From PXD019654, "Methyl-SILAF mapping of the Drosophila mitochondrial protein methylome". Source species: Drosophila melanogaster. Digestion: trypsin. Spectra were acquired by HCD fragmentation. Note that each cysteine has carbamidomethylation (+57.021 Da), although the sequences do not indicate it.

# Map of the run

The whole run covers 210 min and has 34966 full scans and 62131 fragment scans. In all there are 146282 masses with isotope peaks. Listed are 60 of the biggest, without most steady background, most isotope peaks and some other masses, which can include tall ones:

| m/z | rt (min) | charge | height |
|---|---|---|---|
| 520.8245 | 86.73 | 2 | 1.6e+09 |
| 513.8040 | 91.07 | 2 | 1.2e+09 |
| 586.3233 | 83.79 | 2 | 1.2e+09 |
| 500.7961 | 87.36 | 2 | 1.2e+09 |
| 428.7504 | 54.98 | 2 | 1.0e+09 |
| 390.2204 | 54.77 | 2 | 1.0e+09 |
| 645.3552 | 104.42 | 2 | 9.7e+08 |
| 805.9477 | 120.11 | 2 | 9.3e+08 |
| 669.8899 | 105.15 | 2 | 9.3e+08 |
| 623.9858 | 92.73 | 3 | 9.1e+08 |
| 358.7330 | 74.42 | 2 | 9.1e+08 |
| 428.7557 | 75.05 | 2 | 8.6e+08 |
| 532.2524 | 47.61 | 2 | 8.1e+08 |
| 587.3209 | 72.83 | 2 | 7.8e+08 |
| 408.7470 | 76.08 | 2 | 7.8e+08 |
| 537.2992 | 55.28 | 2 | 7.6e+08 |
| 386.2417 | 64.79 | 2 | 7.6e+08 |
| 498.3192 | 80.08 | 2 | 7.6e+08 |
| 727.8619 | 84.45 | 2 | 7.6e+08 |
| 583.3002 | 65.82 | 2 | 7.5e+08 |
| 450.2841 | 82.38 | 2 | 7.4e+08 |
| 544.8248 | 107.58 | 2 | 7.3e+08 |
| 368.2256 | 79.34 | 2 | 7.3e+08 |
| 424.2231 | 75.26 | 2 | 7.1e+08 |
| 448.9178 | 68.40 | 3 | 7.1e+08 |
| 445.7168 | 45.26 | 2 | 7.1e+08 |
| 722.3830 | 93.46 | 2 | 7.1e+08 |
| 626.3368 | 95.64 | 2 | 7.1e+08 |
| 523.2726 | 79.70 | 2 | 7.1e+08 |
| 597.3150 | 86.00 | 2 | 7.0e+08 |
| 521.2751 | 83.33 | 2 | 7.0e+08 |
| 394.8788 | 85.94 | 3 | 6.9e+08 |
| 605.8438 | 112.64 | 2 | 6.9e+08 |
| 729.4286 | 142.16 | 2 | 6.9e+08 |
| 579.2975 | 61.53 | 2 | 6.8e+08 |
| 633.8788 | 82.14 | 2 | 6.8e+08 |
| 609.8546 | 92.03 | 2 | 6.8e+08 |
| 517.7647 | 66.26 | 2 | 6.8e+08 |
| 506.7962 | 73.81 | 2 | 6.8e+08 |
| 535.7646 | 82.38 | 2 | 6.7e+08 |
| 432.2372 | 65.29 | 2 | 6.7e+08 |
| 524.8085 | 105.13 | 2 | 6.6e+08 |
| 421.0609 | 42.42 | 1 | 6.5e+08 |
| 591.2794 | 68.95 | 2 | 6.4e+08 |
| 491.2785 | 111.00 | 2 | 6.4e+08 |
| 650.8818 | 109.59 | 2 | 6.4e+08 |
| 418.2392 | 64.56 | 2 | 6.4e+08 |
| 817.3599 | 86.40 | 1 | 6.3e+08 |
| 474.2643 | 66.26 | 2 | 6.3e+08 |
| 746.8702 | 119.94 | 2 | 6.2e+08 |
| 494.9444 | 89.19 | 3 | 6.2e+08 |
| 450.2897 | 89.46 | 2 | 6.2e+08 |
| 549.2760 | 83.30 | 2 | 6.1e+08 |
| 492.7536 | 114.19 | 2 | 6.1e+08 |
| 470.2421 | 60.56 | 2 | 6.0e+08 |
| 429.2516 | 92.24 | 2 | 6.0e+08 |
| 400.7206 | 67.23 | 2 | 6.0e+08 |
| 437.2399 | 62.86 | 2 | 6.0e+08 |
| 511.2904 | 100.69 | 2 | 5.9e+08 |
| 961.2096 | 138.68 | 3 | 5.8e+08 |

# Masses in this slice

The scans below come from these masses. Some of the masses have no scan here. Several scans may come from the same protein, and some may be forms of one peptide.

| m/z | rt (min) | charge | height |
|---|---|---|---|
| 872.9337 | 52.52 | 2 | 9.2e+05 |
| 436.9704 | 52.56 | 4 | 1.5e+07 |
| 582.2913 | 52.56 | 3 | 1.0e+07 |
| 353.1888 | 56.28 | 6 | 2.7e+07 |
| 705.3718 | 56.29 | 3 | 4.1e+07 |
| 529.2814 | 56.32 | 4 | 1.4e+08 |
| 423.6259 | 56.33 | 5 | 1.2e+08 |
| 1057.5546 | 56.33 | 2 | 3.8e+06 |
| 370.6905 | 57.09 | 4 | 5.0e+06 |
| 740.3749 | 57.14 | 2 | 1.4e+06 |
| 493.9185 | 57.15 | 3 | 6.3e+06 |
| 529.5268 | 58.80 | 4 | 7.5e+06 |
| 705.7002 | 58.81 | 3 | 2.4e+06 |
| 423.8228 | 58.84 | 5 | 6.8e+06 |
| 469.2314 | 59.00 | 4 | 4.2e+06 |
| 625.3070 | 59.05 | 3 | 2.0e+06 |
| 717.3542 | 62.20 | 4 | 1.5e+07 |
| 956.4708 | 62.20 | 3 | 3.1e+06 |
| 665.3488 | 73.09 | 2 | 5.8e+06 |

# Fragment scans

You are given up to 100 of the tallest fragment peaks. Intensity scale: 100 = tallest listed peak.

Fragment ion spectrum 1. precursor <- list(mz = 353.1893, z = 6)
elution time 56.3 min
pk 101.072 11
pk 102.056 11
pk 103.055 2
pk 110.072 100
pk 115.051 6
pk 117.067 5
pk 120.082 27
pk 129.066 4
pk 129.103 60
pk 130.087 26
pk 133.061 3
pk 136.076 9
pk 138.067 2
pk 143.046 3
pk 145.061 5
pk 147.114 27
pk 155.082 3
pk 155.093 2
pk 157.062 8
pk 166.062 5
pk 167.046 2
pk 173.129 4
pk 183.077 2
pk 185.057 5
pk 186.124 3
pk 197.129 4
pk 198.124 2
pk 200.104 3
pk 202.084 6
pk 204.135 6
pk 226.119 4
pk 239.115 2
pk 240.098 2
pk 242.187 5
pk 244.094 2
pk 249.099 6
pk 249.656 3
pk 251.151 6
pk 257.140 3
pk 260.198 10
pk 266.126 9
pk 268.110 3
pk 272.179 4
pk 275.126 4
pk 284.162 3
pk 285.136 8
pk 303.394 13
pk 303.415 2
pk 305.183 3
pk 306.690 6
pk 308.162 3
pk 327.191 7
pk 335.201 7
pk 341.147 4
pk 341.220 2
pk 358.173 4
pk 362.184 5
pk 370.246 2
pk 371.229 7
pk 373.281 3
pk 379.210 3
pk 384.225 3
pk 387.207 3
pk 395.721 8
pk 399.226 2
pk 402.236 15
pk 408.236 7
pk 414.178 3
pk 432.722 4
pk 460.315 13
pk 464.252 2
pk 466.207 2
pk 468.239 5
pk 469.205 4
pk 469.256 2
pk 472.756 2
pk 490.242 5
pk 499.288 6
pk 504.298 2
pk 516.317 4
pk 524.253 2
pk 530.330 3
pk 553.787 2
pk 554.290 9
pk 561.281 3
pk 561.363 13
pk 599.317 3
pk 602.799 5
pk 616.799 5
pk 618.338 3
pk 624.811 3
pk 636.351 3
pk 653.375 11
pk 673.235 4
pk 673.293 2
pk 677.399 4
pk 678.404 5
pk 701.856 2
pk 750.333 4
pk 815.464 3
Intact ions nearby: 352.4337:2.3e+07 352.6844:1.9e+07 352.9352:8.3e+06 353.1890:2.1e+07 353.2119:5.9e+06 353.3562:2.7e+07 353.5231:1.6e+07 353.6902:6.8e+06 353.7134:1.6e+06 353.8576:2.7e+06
Assignment: LKNDQIHQAEFHHQQIK, probability 99%
Peak identities: 101.072 (imm(Q)); 102.056 (imm(E)); 110.072 (imm(H)); 120.082 (imm(F)); 129.103 (y1-18); 130.087 (y1-17); 147.114 (y1); 242.187 (b2); 260.198 (y2); 327.191 (y5(2+)); 358.173 (internal KND); 370.246 (y3-18); 371.229 (y3-17); 379.210 (internal QIH); 387.207 (y6-17(2+)); 395.721 (y6(2+)); 414.178 (internal EFH); 466.207 (internal HQAE); 468.239 (y11(3+)); 469.256 (y7(2+)); 499.288 (y4-17); 516.317 (y4); 599.317 (b5); 624.811 (y10-17(2+)); 636.351 (y5-17); 653.375 (y5); 701.856 (y11(2+))
Probable co-eluting peptide: VSNYEHFKPTGK (4+), giving 204.135 (y2); 305.183 (y3); 402.236 (y4); 530.330 (y5); 677.399 (y6)

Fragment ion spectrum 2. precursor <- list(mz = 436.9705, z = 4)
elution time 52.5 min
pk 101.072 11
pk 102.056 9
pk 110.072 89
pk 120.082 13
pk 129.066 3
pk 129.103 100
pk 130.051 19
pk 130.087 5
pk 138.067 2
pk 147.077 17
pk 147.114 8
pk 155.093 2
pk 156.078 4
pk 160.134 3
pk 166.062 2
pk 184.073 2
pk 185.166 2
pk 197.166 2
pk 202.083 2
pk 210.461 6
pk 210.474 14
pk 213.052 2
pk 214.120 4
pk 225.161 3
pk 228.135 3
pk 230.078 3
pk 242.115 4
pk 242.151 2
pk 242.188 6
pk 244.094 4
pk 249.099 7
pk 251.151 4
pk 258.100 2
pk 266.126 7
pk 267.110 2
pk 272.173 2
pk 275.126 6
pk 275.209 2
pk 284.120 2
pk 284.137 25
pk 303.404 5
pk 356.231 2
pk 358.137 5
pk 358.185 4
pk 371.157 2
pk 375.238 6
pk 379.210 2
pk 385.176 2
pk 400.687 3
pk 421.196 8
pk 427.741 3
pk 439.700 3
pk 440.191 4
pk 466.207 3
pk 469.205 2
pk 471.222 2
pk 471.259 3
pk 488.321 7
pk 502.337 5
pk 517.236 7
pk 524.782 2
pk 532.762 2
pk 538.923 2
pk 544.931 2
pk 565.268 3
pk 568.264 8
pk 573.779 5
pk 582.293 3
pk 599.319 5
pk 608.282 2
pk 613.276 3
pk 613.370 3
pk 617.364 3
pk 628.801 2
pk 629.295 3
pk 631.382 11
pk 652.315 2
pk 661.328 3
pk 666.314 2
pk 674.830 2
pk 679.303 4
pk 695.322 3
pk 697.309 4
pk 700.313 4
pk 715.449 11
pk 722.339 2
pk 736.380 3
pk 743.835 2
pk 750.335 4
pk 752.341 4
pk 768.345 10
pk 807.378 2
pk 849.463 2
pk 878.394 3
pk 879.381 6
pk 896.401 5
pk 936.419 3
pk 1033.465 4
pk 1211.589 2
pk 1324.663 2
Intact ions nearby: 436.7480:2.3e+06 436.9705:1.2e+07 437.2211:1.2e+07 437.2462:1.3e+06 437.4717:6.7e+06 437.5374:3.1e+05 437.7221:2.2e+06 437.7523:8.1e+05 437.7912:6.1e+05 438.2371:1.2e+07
Against scan 1, the neutral mass is about 369.24 Da lighter. The peaks in common include scan 1's b2 and b5. Moved by the same mass, divided by the ion's charge: scan 1's y4 to 147.077 (y1 here), y5 to 284.137 (y2 here), y11(2+) to 517.236 (y8(2+) here).
Assignment: LKNDQIHQAEFHHQ, probability 99%
Peak identities: 101.072 (imm(Q)); 102.056 (imm(E)); 110.072 (imm(H)); 120.082 (imm(F)); 129.066 (y1-18); 130.051 (y1-17); 147.077 (y1); 202.083 (internal ND-28); 225.161 (b2-17); 230.078 (internal ND); 242.151 (internal QI); 242.188 (b2); 244.094 (internal DQ); 251.151 (internal IH); 266.126 (y2-18); 267.110 (y2-17); 275.126 (internal HH); 284.137 (y2); 356.231 (b3); 358.137 (internal NDQ); 379.210 (internal QIH); 421.196 (y3); 439.700 (y7-18(2+)); 440.191 (y7-17(2+)); 466.207 (internal HQAE); 471.222 (internal NDQI); 471.259 (b4); 517.236 (y8(2+)); 524.782 (b9(2+)); 565.268 (y9-17(2+)); 568.264 (y4); 573.779 (y9(2+)); 582.293 (b5-17); 599.319 (b5); 628.801 (y10-18(2+)); 629.295 (y10-17(2+)); 679.303 (y5-18); 695.322 (y11(2+)); 697.309 (y5); 743.835 (y12-17(2+)); 750.335 (y6-18); 752.341 (y12(2+)); 768.345 (y6); 807.378 (y13-18(2+)); 849.463 (b7); 878.394 (y7-18); 879.381 (y7-17); 896.401 (y7); 1033.465 (y8); 1324.663 (b11)

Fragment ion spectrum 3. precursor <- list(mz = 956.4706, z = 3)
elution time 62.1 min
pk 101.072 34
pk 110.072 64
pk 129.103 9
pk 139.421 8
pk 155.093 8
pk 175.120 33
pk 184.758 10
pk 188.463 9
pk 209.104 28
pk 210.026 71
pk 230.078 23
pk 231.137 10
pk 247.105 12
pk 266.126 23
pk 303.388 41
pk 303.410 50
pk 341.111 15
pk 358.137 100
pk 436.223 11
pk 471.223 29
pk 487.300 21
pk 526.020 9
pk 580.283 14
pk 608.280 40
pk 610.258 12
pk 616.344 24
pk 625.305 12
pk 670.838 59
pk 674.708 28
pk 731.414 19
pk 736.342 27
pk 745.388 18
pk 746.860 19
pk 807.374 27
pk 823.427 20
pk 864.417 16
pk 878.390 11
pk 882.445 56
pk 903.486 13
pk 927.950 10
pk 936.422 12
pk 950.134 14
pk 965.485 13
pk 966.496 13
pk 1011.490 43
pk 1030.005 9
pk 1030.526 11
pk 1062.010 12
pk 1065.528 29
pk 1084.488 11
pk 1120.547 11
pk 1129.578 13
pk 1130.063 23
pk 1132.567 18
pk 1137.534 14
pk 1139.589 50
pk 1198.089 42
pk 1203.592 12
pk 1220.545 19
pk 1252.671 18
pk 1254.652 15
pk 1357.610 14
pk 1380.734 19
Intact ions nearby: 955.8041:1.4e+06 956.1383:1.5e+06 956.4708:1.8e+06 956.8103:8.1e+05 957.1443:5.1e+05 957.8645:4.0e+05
Assignment: NDQIHQAEFHHQQIKEHEEAIQR isolated at M+2, probability 99%
Peak identities: 101.072 (imm(Q)); 110.072 (imm(H)); 175.120 (y1); 230.078 (b2); 266.126 (internal HQ); 341.111 (b3-17); 358.137 (b3); 471.223 (b4); 487.300 (y4); 580.283 (a5); 608.280 (b5); 616.344 (y5); 736.342 (b6); 745.388 (y6); 807.374 (b7); 823.427 (y13(2+)); 882.445 (y7); 927.950 (b15(2+)); 936.422 (b8); 950.134 (prec-17(3+)); 965.485 (y15(2+)); 1011.490 (y8); 1030.005 (y16(2+)); 1065.528 (y17(2+)); 1120.547 (y18-18(2+)); 1129.578 (y18(2+)); 1139.589 (y9); 1198.089 (y19(2+)); 1220.545 (b10); 1252.671 (y10); 1357.610 (b11); 1380.734 (y11)

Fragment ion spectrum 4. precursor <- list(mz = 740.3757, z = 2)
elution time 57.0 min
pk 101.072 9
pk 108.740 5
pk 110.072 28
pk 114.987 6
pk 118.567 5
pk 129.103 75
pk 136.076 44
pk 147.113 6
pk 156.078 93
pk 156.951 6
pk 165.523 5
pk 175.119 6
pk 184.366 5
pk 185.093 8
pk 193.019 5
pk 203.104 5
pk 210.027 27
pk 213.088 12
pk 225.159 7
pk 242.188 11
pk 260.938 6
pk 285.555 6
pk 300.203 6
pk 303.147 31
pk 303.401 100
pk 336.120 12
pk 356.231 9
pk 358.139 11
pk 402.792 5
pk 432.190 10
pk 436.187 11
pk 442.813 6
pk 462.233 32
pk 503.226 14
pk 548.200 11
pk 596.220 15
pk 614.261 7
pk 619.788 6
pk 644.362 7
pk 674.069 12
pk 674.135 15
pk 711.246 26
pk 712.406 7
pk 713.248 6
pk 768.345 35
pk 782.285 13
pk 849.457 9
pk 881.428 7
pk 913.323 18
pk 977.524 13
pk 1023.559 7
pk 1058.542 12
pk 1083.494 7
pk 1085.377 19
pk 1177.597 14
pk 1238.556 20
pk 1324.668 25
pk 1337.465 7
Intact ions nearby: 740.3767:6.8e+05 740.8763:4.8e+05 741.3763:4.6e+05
Relative to scan 2, the neutral mass is about 265.12 Da lighter. The peaks in common include that scan's b2, b3, b7 and b11. Shifted by that mass: that scan's y3 to 156.078 (y1 here), y4 to 303.147 (y2 here), y5 to 432.190 (y3 here), y6 to 503.226 (y4 here), y8 to 768.345 (y6 here).
Assignment: LKNDQIHQAEFH, probability 99%
Peak identities: 101.072 (imm(Q)); 110.072 (imm(H)); 156.078 (y1); 225.159 (b2-17); 242.188 (b2); 303.147 (y2); 356.231 (b3); 358.139 (internal NDQ); 432.190 (y3); 503.226 (y4); 614.261 (y5-17); 619.788 (y10(2+)); 712.406 (b6); 768.345 (y6); 849.457 (b7); 881.428 (y7); 977.524 (b8); 1177.597 (b10); 1238.556 (y10); 1324.668 (b11)

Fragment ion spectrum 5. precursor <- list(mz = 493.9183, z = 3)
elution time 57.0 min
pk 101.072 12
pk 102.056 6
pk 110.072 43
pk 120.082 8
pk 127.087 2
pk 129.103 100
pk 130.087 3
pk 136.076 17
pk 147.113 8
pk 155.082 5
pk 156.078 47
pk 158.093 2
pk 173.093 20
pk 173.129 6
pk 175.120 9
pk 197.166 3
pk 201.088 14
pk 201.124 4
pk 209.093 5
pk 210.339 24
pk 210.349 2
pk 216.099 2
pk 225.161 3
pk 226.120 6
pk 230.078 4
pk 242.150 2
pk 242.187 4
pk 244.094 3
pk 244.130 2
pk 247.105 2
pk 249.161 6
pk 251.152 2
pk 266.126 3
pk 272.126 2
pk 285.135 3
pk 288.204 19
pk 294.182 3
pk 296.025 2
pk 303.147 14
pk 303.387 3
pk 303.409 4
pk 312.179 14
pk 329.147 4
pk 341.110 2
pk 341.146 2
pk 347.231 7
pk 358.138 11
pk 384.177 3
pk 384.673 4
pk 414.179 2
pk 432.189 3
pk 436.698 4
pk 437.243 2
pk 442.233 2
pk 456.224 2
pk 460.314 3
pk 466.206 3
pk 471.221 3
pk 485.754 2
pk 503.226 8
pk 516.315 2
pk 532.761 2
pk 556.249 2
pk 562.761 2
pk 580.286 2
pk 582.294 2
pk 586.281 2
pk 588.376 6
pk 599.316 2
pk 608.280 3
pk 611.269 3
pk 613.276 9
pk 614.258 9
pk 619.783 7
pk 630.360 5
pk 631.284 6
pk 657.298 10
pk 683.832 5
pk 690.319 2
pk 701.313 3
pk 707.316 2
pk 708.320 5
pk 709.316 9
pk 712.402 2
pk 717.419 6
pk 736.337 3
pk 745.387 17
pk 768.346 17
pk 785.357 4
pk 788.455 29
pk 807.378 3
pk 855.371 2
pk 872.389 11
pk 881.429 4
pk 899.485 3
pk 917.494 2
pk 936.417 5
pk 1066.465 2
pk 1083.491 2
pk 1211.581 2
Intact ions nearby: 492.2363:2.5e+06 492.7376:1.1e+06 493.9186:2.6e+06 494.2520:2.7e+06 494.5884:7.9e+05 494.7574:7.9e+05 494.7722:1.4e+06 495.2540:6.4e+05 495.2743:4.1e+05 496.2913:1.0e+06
Same neutral mass as scan 4, in a different charge state and at about the same time. The peaks in common include scan 4's b6, y1, y2, y3, y4, y6, y7 and y10(2+).
Assignment: LKNDQIHQAEFH, probability 99%
Peak identities: 101.072 (imm(Q)); 102.056 (imm(E)); 110.072 (imm(H)); 120.082 (imm(F)); 156.078 (y1); 225.161 (b2-17); 242.187 (b2); 285.135 (y2-18); 303.147 (y2); 329.147 (internal QAE); 358.138 (internal NDQ); 384.673 (y6(2+)); 414.179 (y3-18); 432.189 (y3); 456.224 (y11(3+)); 466.206 (internal HQAE); 471.221 (internal NDQI); 503.226 (y4); 562.761 (y9(2+)); 582.294 (b5-17); 599.316 (b5); 611.269 (y10-17(2+)); 613.276 (y5-18); 614.258 (y5-17); 619.783 (y10(2+)); 631.284 (y5); 683.832 (y11(2+)); 712.402 (b6); 768.346 (y6); 881.429 (y7)

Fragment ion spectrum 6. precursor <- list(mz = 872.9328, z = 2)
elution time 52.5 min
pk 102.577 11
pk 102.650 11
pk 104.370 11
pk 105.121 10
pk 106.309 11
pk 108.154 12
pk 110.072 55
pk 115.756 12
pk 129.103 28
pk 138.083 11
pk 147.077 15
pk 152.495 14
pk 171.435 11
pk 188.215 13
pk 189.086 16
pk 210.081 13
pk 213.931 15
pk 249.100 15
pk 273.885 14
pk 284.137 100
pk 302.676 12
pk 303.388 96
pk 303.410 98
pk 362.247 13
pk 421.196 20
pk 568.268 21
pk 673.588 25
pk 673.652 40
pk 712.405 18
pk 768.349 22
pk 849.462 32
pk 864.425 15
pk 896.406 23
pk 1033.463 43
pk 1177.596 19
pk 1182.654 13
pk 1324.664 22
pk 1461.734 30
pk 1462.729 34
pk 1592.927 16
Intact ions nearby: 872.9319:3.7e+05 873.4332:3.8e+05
The same neutral mass as scan 2, in a different charge state and at about the same time. The peaks in common include scan 2's b11, y1, y2, y3, y4, y6, y7 and y8.
Assignment: LKNDQIHQAEFHHQ, probability 95%
Peak identities: 110.072 (imm(H)); 147.077 (y1); 284.137 (y2); 421.196 (y3); 568.268 (y4); 712.405 (b6); 768.349 (y6); 849.462 (b7); 864.425 (prec-17(2+)); 896.406 (y7); 1033.463 (y8); 1177.596 (b10); 1324.664 (b11); 1461.734 (b12); 1462.729 (b12 isotope)

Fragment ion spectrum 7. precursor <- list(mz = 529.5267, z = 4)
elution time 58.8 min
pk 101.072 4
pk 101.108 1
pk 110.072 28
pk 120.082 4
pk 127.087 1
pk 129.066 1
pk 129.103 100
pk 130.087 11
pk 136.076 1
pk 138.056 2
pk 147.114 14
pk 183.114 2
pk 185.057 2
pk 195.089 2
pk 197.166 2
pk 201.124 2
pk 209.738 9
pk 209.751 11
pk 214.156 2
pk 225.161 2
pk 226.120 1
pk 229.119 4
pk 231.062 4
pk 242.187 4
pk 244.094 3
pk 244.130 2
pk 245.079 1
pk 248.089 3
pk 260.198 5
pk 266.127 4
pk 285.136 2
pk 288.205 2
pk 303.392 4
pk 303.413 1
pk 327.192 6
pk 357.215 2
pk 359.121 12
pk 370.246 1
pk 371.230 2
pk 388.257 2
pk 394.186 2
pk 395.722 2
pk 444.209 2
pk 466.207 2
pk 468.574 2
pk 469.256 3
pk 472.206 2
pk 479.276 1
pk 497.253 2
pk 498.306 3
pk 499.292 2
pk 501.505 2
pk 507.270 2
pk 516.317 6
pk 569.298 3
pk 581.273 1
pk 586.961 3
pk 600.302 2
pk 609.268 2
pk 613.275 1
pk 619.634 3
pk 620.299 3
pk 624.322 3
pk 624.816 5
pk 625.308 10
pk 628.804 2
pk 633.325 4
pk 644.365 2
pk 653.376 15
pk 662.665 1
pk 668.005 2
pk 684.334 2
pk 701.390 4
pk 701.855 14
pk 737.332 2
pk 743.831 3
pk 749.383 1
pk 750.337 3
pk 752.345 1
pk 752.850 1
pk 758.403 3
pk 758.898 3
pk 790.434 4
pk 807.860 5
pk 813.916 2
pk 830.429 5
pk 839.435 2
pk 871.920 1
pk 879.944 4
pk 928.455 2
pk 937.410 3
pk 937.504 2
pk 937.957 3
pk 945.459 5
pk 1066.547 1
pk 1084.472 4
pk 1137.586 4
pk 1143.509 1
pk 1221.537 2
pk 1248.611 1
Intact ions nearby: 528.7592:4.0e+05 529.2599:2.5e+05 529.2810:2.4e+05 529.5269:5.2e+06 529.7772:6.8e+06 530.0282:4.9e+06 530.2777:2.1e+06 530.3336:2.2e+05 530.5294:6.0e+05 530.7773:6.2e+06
Relative to scan 1, this peptide measures about 0.99 Da heavier. Recurring here: that scan's y1, y2, y4, y5, y5(2+), y6(2+), y7(2+) and y11(2+). Shifted by that mass: that scan's b5 to 600.302.
Assignment: LKN[Deamidated]DQIHQAEFHHQQIK, probability 98%
Peak identities: 101.072 (imm(Q)); 101.108 (imm(K)); 110.072 (imm(H)); 120.082 (imm(F)); 129.103 (y1-18); 130.087 (y1-17); 147.114 (y1); 225.161 (b2-17); 242.187 (b2); 260.198 (y2); 327.192 (y5(2+)); 357.215 (b3); 359.121 (internal N[Deamidated]DQ); 370.246 (y3-18); 371.230 (y3-17); 388.257 (y3); 394.186 (internal HQQ); 395.722 (y6(2+)); 466.207 (internal HQAE); 469.256 (y7(2+)); 472.206 (internal N[Deamidated]DQI); 498.306 (y4-18); 499.292 (y4-17); 507.270 (internal QIHQ); 516.317 (y4); 569.298 (y9(2+)); 586.961 (y14(3+)); 600.302 (b5); 624.322 (y10-18(2+)); 624.816 (y10-17(2+)); 625.308 (y15(3+)); 633.325 (y10(2+)); 653.376 (y5); 668.005 (y16(3+)); 701.855 (y11(2+)); 758.403 (y12(2+)); 758.898 (y12(2+) isotope); 790.434 (y6); 813.916 (y13-17(2+)); 879.944 (y14(2+)); 928.455 (b15(2+)); 937.504 (y7); 1066.547 (y8); 1137.586 (y9); 1248.611 (y10-17)

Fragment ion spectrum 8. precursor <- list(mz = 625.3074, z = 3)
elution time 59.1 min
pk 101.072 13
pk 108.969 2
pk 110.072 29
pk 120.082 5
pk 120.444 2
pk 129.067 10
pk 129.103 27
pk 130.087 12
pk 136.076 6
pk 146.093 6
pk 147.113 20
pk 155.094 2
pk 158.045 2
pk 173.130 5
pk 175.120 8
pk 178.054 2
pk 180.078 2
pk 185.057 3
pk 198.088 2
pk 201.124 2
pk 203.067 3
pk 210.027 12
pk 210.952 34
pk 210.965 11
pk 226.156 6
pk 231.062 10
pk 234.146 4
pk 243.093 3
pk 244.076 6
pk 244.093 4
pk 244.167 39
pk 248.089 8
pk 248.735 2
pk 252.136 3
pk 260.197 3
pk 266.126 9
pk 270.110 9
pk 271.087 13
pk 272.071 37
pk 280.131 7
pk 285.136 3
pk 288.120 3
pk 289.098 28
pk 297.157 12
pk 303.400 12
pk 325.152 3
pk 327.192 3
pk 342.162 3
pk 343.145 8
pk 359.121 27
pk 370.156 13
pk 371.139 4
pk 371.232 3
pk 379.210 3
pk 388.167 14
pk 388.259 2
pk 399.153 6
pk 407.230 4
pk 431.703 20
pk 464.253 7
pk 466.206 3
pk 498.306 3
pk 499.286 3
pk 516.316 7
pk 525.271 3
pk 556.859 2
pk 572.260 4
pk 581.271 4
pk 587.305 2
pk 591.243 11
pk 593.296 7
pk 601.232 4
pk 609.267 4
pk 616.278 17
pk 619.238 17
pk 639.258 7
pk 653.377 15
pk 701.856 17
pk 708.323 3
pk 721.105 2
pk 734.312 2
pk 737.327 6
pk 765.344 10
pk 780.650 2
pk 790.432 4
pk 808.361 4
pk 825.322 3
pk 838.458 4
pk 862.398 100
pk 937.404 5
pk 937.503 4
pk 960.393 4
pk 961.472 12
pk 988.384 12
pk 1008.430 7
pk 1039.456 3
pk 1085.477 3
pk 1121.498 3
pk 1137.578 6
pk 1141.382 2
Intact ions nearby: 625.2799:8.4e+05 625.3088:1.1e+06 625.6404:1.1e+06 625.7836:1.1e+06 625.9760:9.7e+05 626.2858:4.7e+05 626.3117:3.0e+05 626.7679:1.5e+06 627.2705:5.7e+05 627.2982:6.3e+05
Against scan 7, the neutral mass is about 241.18 Da lighter. Shared peaks include scan 7's y3, y4, y5, y5(2+), y6, y7, y9 and y11(2+). Moved by the same mass: scan 7's b5 to 359.121 (b3 here).
Assignment: N[Deamidated]DQIHQAEFHHQQIK, probability 99%
Peak identities: 101.072 (imm(Q)); 110.072 (imm(H)); 120.082 (imm(F)); 129.103 (y1-18); 130.087 (y1-17); 147.113 (y1); 203.067 (a2); 231.062 (b2); 260.197 (y2); 327.192 (y5(2+)); 359.121 (b3); 371.232 (y3-17); 379.210 (internal QIH); 388.259 (y3); 466.206 (internal HQAE); 498.306 (y4-18); 499.286 (y4-17); 516.316 (y4); 581.271 (a5); 609.267 (b5); 653.377 (y5); 701.856 (y11(2+)); 737.327 (b6); 790.432 (y6); 808.361 (b7); 937.404 (b8); 937.503 (y7); 1137.578 (y9)

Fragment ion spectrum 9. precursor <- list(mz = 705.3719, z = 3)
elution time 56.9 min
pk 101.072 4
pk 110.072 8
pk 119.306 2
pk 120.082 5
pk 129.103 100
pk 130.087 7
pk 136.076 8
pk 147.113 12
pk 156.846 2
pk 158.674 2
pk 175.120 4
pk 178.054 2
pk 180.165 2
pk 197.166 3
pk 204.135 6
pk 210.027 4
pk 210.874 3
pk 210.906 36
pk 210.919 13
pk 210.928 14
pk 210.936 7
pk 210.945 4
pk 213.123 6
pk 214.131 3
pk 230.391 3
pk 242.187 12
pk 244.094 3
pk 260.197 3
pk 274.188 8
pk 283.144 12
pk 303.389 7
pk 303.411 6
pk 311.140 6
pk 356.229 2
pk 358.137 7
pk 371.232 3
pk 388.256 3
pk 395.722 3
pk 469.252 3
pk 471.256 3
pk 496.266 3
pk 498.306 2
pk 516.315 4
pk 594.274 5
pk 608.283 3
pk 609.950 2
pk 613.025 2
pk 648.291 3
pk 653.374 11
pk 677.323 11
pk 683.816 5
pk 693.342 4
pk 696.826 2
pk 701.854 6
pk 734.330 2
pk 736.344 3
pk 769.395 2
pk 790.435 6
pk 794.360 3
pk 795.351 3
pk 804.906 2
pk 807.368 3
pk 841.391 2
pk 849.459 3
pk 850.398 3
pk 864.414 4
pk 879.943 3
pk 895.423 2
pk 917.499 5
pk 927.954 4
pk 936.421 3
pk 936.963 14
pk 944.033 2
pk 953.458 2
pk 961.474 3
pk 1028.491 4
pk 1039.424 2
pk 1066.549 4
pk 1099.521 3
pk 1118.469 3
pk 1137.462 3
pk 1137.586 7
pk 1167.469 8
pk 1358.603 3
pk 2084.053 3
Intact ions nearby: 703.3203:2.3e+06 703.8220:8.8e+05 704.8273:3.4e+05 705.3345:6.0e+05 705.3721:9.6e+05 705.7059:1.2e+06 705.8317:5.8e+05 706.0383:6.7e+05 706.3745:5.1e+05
Same neutral mass as scan 1, at another charge. Recurring here: that scan's b2, y1, y2, y4, y5, y6(2+), y7(2+) and y11(2+).
Assignment: LKNDQIHQAEFHHQQIK, probability 99%
Peak identities: 101.072 (imm(Q)); 110.072 (imm(H)); 120.082 (imm(F)); 129.103 (y1-18); 130.087 (y1-17); 147.113 (y1); 242.187 (b2); 260.197 (y2); 356.229 (b3); 358.137 (internal NDQ); 371.232 (y3-17); 388.256 (y3); 395.722 (y6(2+)); 469.252 (y7(2+)); 471.256 (b4); 498.306 (y4-18); 516.315 (y4); 653.374 (y5); 693.342 (y11-17(2+)); 701.854 (y11(2+)); 790.435 (y6); 849.459 (b7); 879.943 (y14(2+)); 927.954 (b15(2+)); 936.963 (y15(2+)); 1066.549 (y8); 1137.586 (y9)

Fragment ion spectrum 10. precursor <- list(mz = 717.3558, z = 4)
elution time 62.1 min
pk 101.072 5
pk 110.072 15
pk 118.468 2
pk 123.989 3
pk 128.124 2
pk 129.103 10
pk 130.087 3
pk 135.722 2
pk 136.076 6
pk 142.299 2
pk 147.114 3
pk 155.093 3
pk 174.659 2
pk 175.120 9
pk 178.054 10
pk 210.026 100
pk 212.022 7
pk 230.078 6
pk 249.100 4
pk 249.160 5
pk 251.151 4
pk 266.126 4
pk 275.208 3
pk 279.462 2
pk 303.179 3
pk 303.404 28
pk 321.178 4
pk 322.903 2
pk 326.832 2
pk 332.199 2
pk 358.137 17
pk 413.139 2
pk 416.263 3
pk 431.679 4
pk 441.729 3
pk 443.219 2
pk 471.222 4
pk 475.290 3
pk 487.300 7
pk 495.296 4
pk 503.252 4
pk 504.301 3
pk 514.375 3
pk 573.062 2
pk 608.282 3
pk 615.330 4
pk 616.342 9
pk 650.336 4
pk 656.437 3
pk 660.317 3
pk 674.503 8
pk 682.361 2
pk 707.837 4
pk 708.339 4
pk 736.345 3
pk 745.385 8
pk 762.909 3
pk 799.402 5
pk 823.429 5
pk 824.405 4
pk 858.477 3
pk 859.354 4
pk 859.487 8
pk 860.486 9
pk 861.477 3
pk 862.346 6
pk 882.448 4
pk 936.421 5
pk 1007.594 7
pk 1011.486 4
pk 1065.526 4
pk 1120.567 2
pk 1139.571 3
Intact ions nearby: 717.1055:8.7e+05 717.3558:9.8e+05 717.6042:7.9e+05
Assignment: NDQIHQAEFHHQQIKEHEEAIQR isolated at M+1, probability 99%
Peak identities: 101.072 (imm(Q)); 110.072 (imm(H)); 175.120 (y1); 230.078 (b2); 303.179 (y2); 358.137 (b3); 416.263 (y3); 441.729 (y7(2+)); 471.222 (b4); 487.300 (y4); 608.282 (b5); 616.342 (y5); 682.361 (y11-17(2+)); 736.345 (b6); 745.385 (y6); 823.429 (y13(2+)); 882.448 (y7); 936.421 (b8); 1011.486 (y8); 1065.526 (y17(2+)); 1120.567 (y18-18(2+))

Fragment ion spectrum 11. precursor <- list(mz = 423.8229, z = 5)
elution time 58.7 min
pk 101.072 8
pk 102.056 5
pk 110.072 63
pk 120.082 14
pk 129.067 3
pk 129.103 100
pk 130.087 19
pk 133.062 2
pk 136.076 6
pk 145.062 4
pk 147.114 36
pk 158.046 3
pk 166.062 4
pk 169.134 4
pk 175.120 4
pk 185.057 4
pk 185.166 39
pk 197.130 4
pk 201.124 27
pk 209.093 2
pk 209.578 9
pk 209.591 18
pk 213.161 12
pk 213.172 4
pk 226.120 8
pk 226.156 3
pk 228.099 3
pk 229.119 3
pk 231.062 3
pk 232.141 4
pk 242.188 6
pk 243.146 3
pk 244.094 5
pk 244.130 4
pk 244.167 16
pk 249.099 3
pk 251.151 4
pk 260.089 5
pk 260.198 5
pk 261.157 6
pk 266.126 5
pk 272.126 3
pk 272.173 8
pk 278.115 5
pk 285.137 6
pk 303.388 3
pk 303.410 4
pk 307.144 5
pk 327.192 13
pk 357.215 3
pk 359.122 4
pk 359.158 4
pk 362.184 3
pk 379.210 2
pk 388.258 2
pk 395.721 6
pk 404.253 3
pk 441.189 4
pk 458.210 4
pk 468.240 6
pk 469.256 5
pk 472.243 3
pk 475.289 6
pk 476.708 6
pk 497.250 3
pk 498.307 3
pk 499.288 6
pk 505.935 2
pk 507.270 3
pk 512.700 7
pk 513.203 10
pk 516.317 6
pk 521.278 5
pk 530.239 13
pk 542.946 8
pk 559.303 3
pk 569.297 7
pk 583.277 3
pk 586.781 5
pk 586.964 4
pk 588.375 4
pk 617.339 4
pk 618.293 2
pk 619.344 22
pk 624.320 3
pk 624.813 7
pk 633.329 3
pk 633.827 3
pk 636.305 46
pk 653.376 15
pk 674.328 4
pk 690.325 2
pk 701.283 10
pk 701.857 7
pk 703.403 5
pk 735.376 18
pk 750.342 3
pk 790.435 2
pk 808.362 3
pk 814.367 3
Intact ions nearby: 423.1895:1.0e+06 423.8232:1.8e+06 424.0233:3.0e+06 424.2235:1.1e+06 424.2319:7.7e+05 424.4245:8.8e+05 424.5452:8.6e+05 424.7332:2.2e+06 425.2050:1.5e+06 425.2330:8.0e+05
Same neutral mass as scan 7, in a different charge state and at about the same time. Recurring here: scan 7's y5(2+), y6, y6(2+), y7(2+), y9(2+), y10(2+), y11(2+) and y14(3+).
Assignment: LKN[Deamidated]DQIHQAEFHHQQIK, probability 98%
Peak identities: 101.072 (imm(Q)); 102.056 (imm(E)); 110.072 (imm(H)); 120.082 (imm(F)); 129.103 (y1-18); 130.087 (y1-17); 147.114 (y1); 242.188 (b2); 260.198 (y2); 327.192 (y5(2+)); 357.215 (b3); 359.122 (internal N[Deamidated]DQ); 359.158 (internal KN[Deamidated]D); 379.210 (internal QIH); 388.258 (y3); 395.721 (y6(2+)); 468.240 (y11(3+)); 469.256 (y7(2+)); 472.243 (b4); 498.307 (y4-18); 499.288 (y4-17); 505.935 (y12(3+)); 507.270 (internal QIHQ); 516.317 (y4); 569.297 (y9(2+)); 583.277 (b5-17); 586.964 (y14(3+)); 624.320 (y10-18(2+)); 624.813 (y10-17(2+)); 633.329 (y10(2+)); 633.827 (y10(2+) isotope); 653.376 (y5); 701.857 (y11(2+)); 790.435 (y6)

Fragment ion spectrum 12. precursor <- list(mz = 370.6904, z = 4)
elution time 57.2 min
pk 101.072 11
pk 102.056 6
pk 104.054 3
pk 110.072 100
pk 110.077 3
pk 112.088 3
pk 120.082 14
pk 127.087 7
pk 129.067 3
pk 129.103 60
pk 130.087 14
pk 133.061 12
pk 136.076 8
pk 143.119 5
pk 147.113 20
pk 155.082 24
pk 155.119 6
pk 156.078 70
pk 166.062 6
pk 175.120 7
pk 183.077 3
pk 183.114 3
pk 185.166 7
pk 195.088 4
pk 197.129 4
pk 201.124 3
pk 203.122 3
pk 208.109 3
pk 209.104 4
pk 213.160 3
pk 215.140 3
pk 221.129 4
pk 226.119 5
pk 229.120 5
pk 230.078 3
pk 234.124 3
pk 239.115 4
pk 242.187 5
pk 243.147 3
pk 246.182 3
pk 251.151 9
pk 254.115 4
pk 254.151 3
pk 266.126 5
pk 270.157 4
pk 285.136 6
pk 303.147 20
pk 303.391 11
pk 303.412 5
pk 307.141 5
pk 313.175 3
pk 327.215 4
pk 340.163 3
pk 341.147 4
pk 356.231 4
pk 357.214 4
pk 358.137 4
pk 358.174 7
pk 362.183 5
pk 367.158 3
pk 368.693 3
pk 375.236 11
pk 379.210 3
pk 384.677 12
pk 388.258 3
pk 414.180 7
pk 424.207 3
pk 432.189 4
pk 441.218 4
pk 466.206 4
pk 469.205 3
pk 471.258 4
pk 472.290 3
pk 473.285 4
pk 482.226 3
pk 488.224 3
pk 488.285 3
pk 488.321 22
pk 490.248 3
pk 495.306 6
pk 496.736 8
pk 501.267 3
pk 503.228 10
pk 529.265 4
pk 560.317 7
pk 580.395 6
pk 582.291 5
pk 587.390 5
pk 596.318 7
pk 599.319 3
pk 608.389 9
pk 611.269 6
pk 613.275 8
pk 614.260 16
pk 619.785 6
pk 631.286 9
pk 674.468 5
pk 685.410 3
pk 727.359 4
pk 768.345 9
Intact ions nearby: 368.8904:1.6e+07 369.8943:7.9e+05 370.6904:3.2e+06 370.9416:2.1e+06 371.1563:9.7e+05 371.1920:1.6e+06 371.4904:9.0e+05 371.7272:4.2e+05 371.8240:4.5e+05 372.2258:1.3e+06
The same neutral mass as scan 5, in a different charge state and at about the same time. Shared peaks include that scan's y1, y2, y3, y4, y5, y6, y6(2+) and y10(2+).
Assignment: LKNDQIHQAEFH, probability 99%
Peak identities: 101.072 (imm(Q)); 102.056 (imm(E)); 110.072 (imm(H)); 120.082 (imm(F)); 156.078 (y1); 230.078 (internal ND); 242.187 (b2); 243.147 (internal KN); 251.151 (internal IH); 266.126 (internal HQ); 285.136 (y2-18); 303.147 (y2); 307.141 (y5-18(2+)); 356.231 (b3); 358.137 (internal NDQ); 358.174 (internal KND); 379.210 (internal QIH); 384.677 (y6(2+)); 414.180 (y3-18); 432.189 (y3); 441.218 (y7(2+)); 466.206 (internal HQAE); 471.258 (b4); 496.736 (y8-17(2+)); 503.228 (y4); 582.291 (b5-17); 599.319 (b5); 611.269 (y10-17(2+)); 613.275 (y5-18); 614.260 (y5-17); 619.785 (y10(2+)); 631.286 (y5); 768.345 (y6)

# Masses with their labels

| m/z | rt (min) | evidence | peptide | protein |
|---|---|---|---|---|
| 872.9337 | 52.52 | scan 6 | LKNDQIHQAEFHHQ | ATP synthase F1 subunit epsilon (Q0E8X8) |
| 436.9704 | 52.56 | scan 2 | LKNDQIHQAEFHHQ | ATP synthase F1 subunit epsilon (Q0E8X8) |
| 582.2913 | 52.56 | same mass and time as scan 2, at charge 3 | LKNDQIHQAEFHHQ | ATP synthase F1 subunit epsilon (Q0E8X8) |
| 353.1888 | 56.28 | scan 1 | LKNDQIHQAEFHHQQIK | ATP synthase F1 subunit epsilon (Q0E8X8) |
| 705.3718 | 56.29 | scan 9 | LKNDQIHQAEFHHQQIK | ATP synthase F1 subunit epsilon (Q0E8X8) |
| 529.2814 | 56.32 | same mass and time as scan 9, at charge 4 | LKNDQIHQAEFHHQQIK | ATP synthase F1 subunit epsilon (Q0E8X8) |
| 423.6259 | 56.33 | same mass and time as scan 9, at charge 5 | LKNDQIHQAEFHHQQIK | ATP synthase F1 subunit epsilon (Q0E8X8) |
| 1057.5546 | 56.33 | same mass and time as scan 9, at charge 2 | LKNDQIHQAEFHHQQIK | ATP synthase F1 subunit epsilon (Q0E8X8) |
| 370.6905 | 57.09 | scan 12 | LKNDQIHQAEFH | ATP synthase F1 subunit epsilon (Q0E8X8) |
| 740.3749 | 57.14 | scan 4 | LKNDQIHQAEFH | ATP synthase F1 subunit epsilon (Q0E8X8) |
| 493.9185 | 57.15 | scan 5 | LKNDQIHQAEFH | ATP synthase F1 subunit epsilon (Q0E8X8) |
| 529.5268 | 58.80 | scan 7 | LKN[Deamidated]DQIHQAEFHHQQIK | ATP synthase F1 subunit epsilon (Q0E8X8) |
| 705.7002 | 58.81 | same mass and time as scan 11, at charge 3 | LKN[Deamidated]DQIHQAEFHHQQIK | ATP synthase F1 subunit epsilon (Q0E8X8) |
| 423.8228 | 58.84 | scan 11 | LKN[Deamidated]DQIHQAEFHHQQIK | ATP synthase F1 subunit epsilon (Q0E8X8) |
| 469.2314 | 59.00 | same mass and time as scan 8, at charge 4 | N[Deamidated]DQIHQAEFHHQQIK | ATP synthase F1 subunit epsilon (Q0E8X8) |
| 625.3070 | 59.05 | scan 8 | N[Deamidated]DQIHQAEFHHQQIK | ATP synthase F1 subunit epsilon (Q0E8X8) |
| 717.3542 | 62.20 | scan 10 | NDQIHQAEFHHQQIKEHEEAIQR isolated at M+1 | ATP synthase F1 subunit epsilon (Q0E8X8) |
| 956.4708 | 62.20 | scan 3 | NDQIHQAEFHHQQIKEHEEAIQR isolated at M+2 | ATP synthase F1 subunit epsilon (Q0E8X8) |
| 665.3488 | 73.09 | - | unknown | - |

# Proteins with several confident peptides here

- Scans 1, 2, 3, 4, 5, 6, 7, 8, 9, 10, 11 and 12: 5 peptides of ATP synthase F1 subunit epsilon (BcDNA:RE33866, Q0E8X8). These scans cover residues 73-97 of its 107 residues.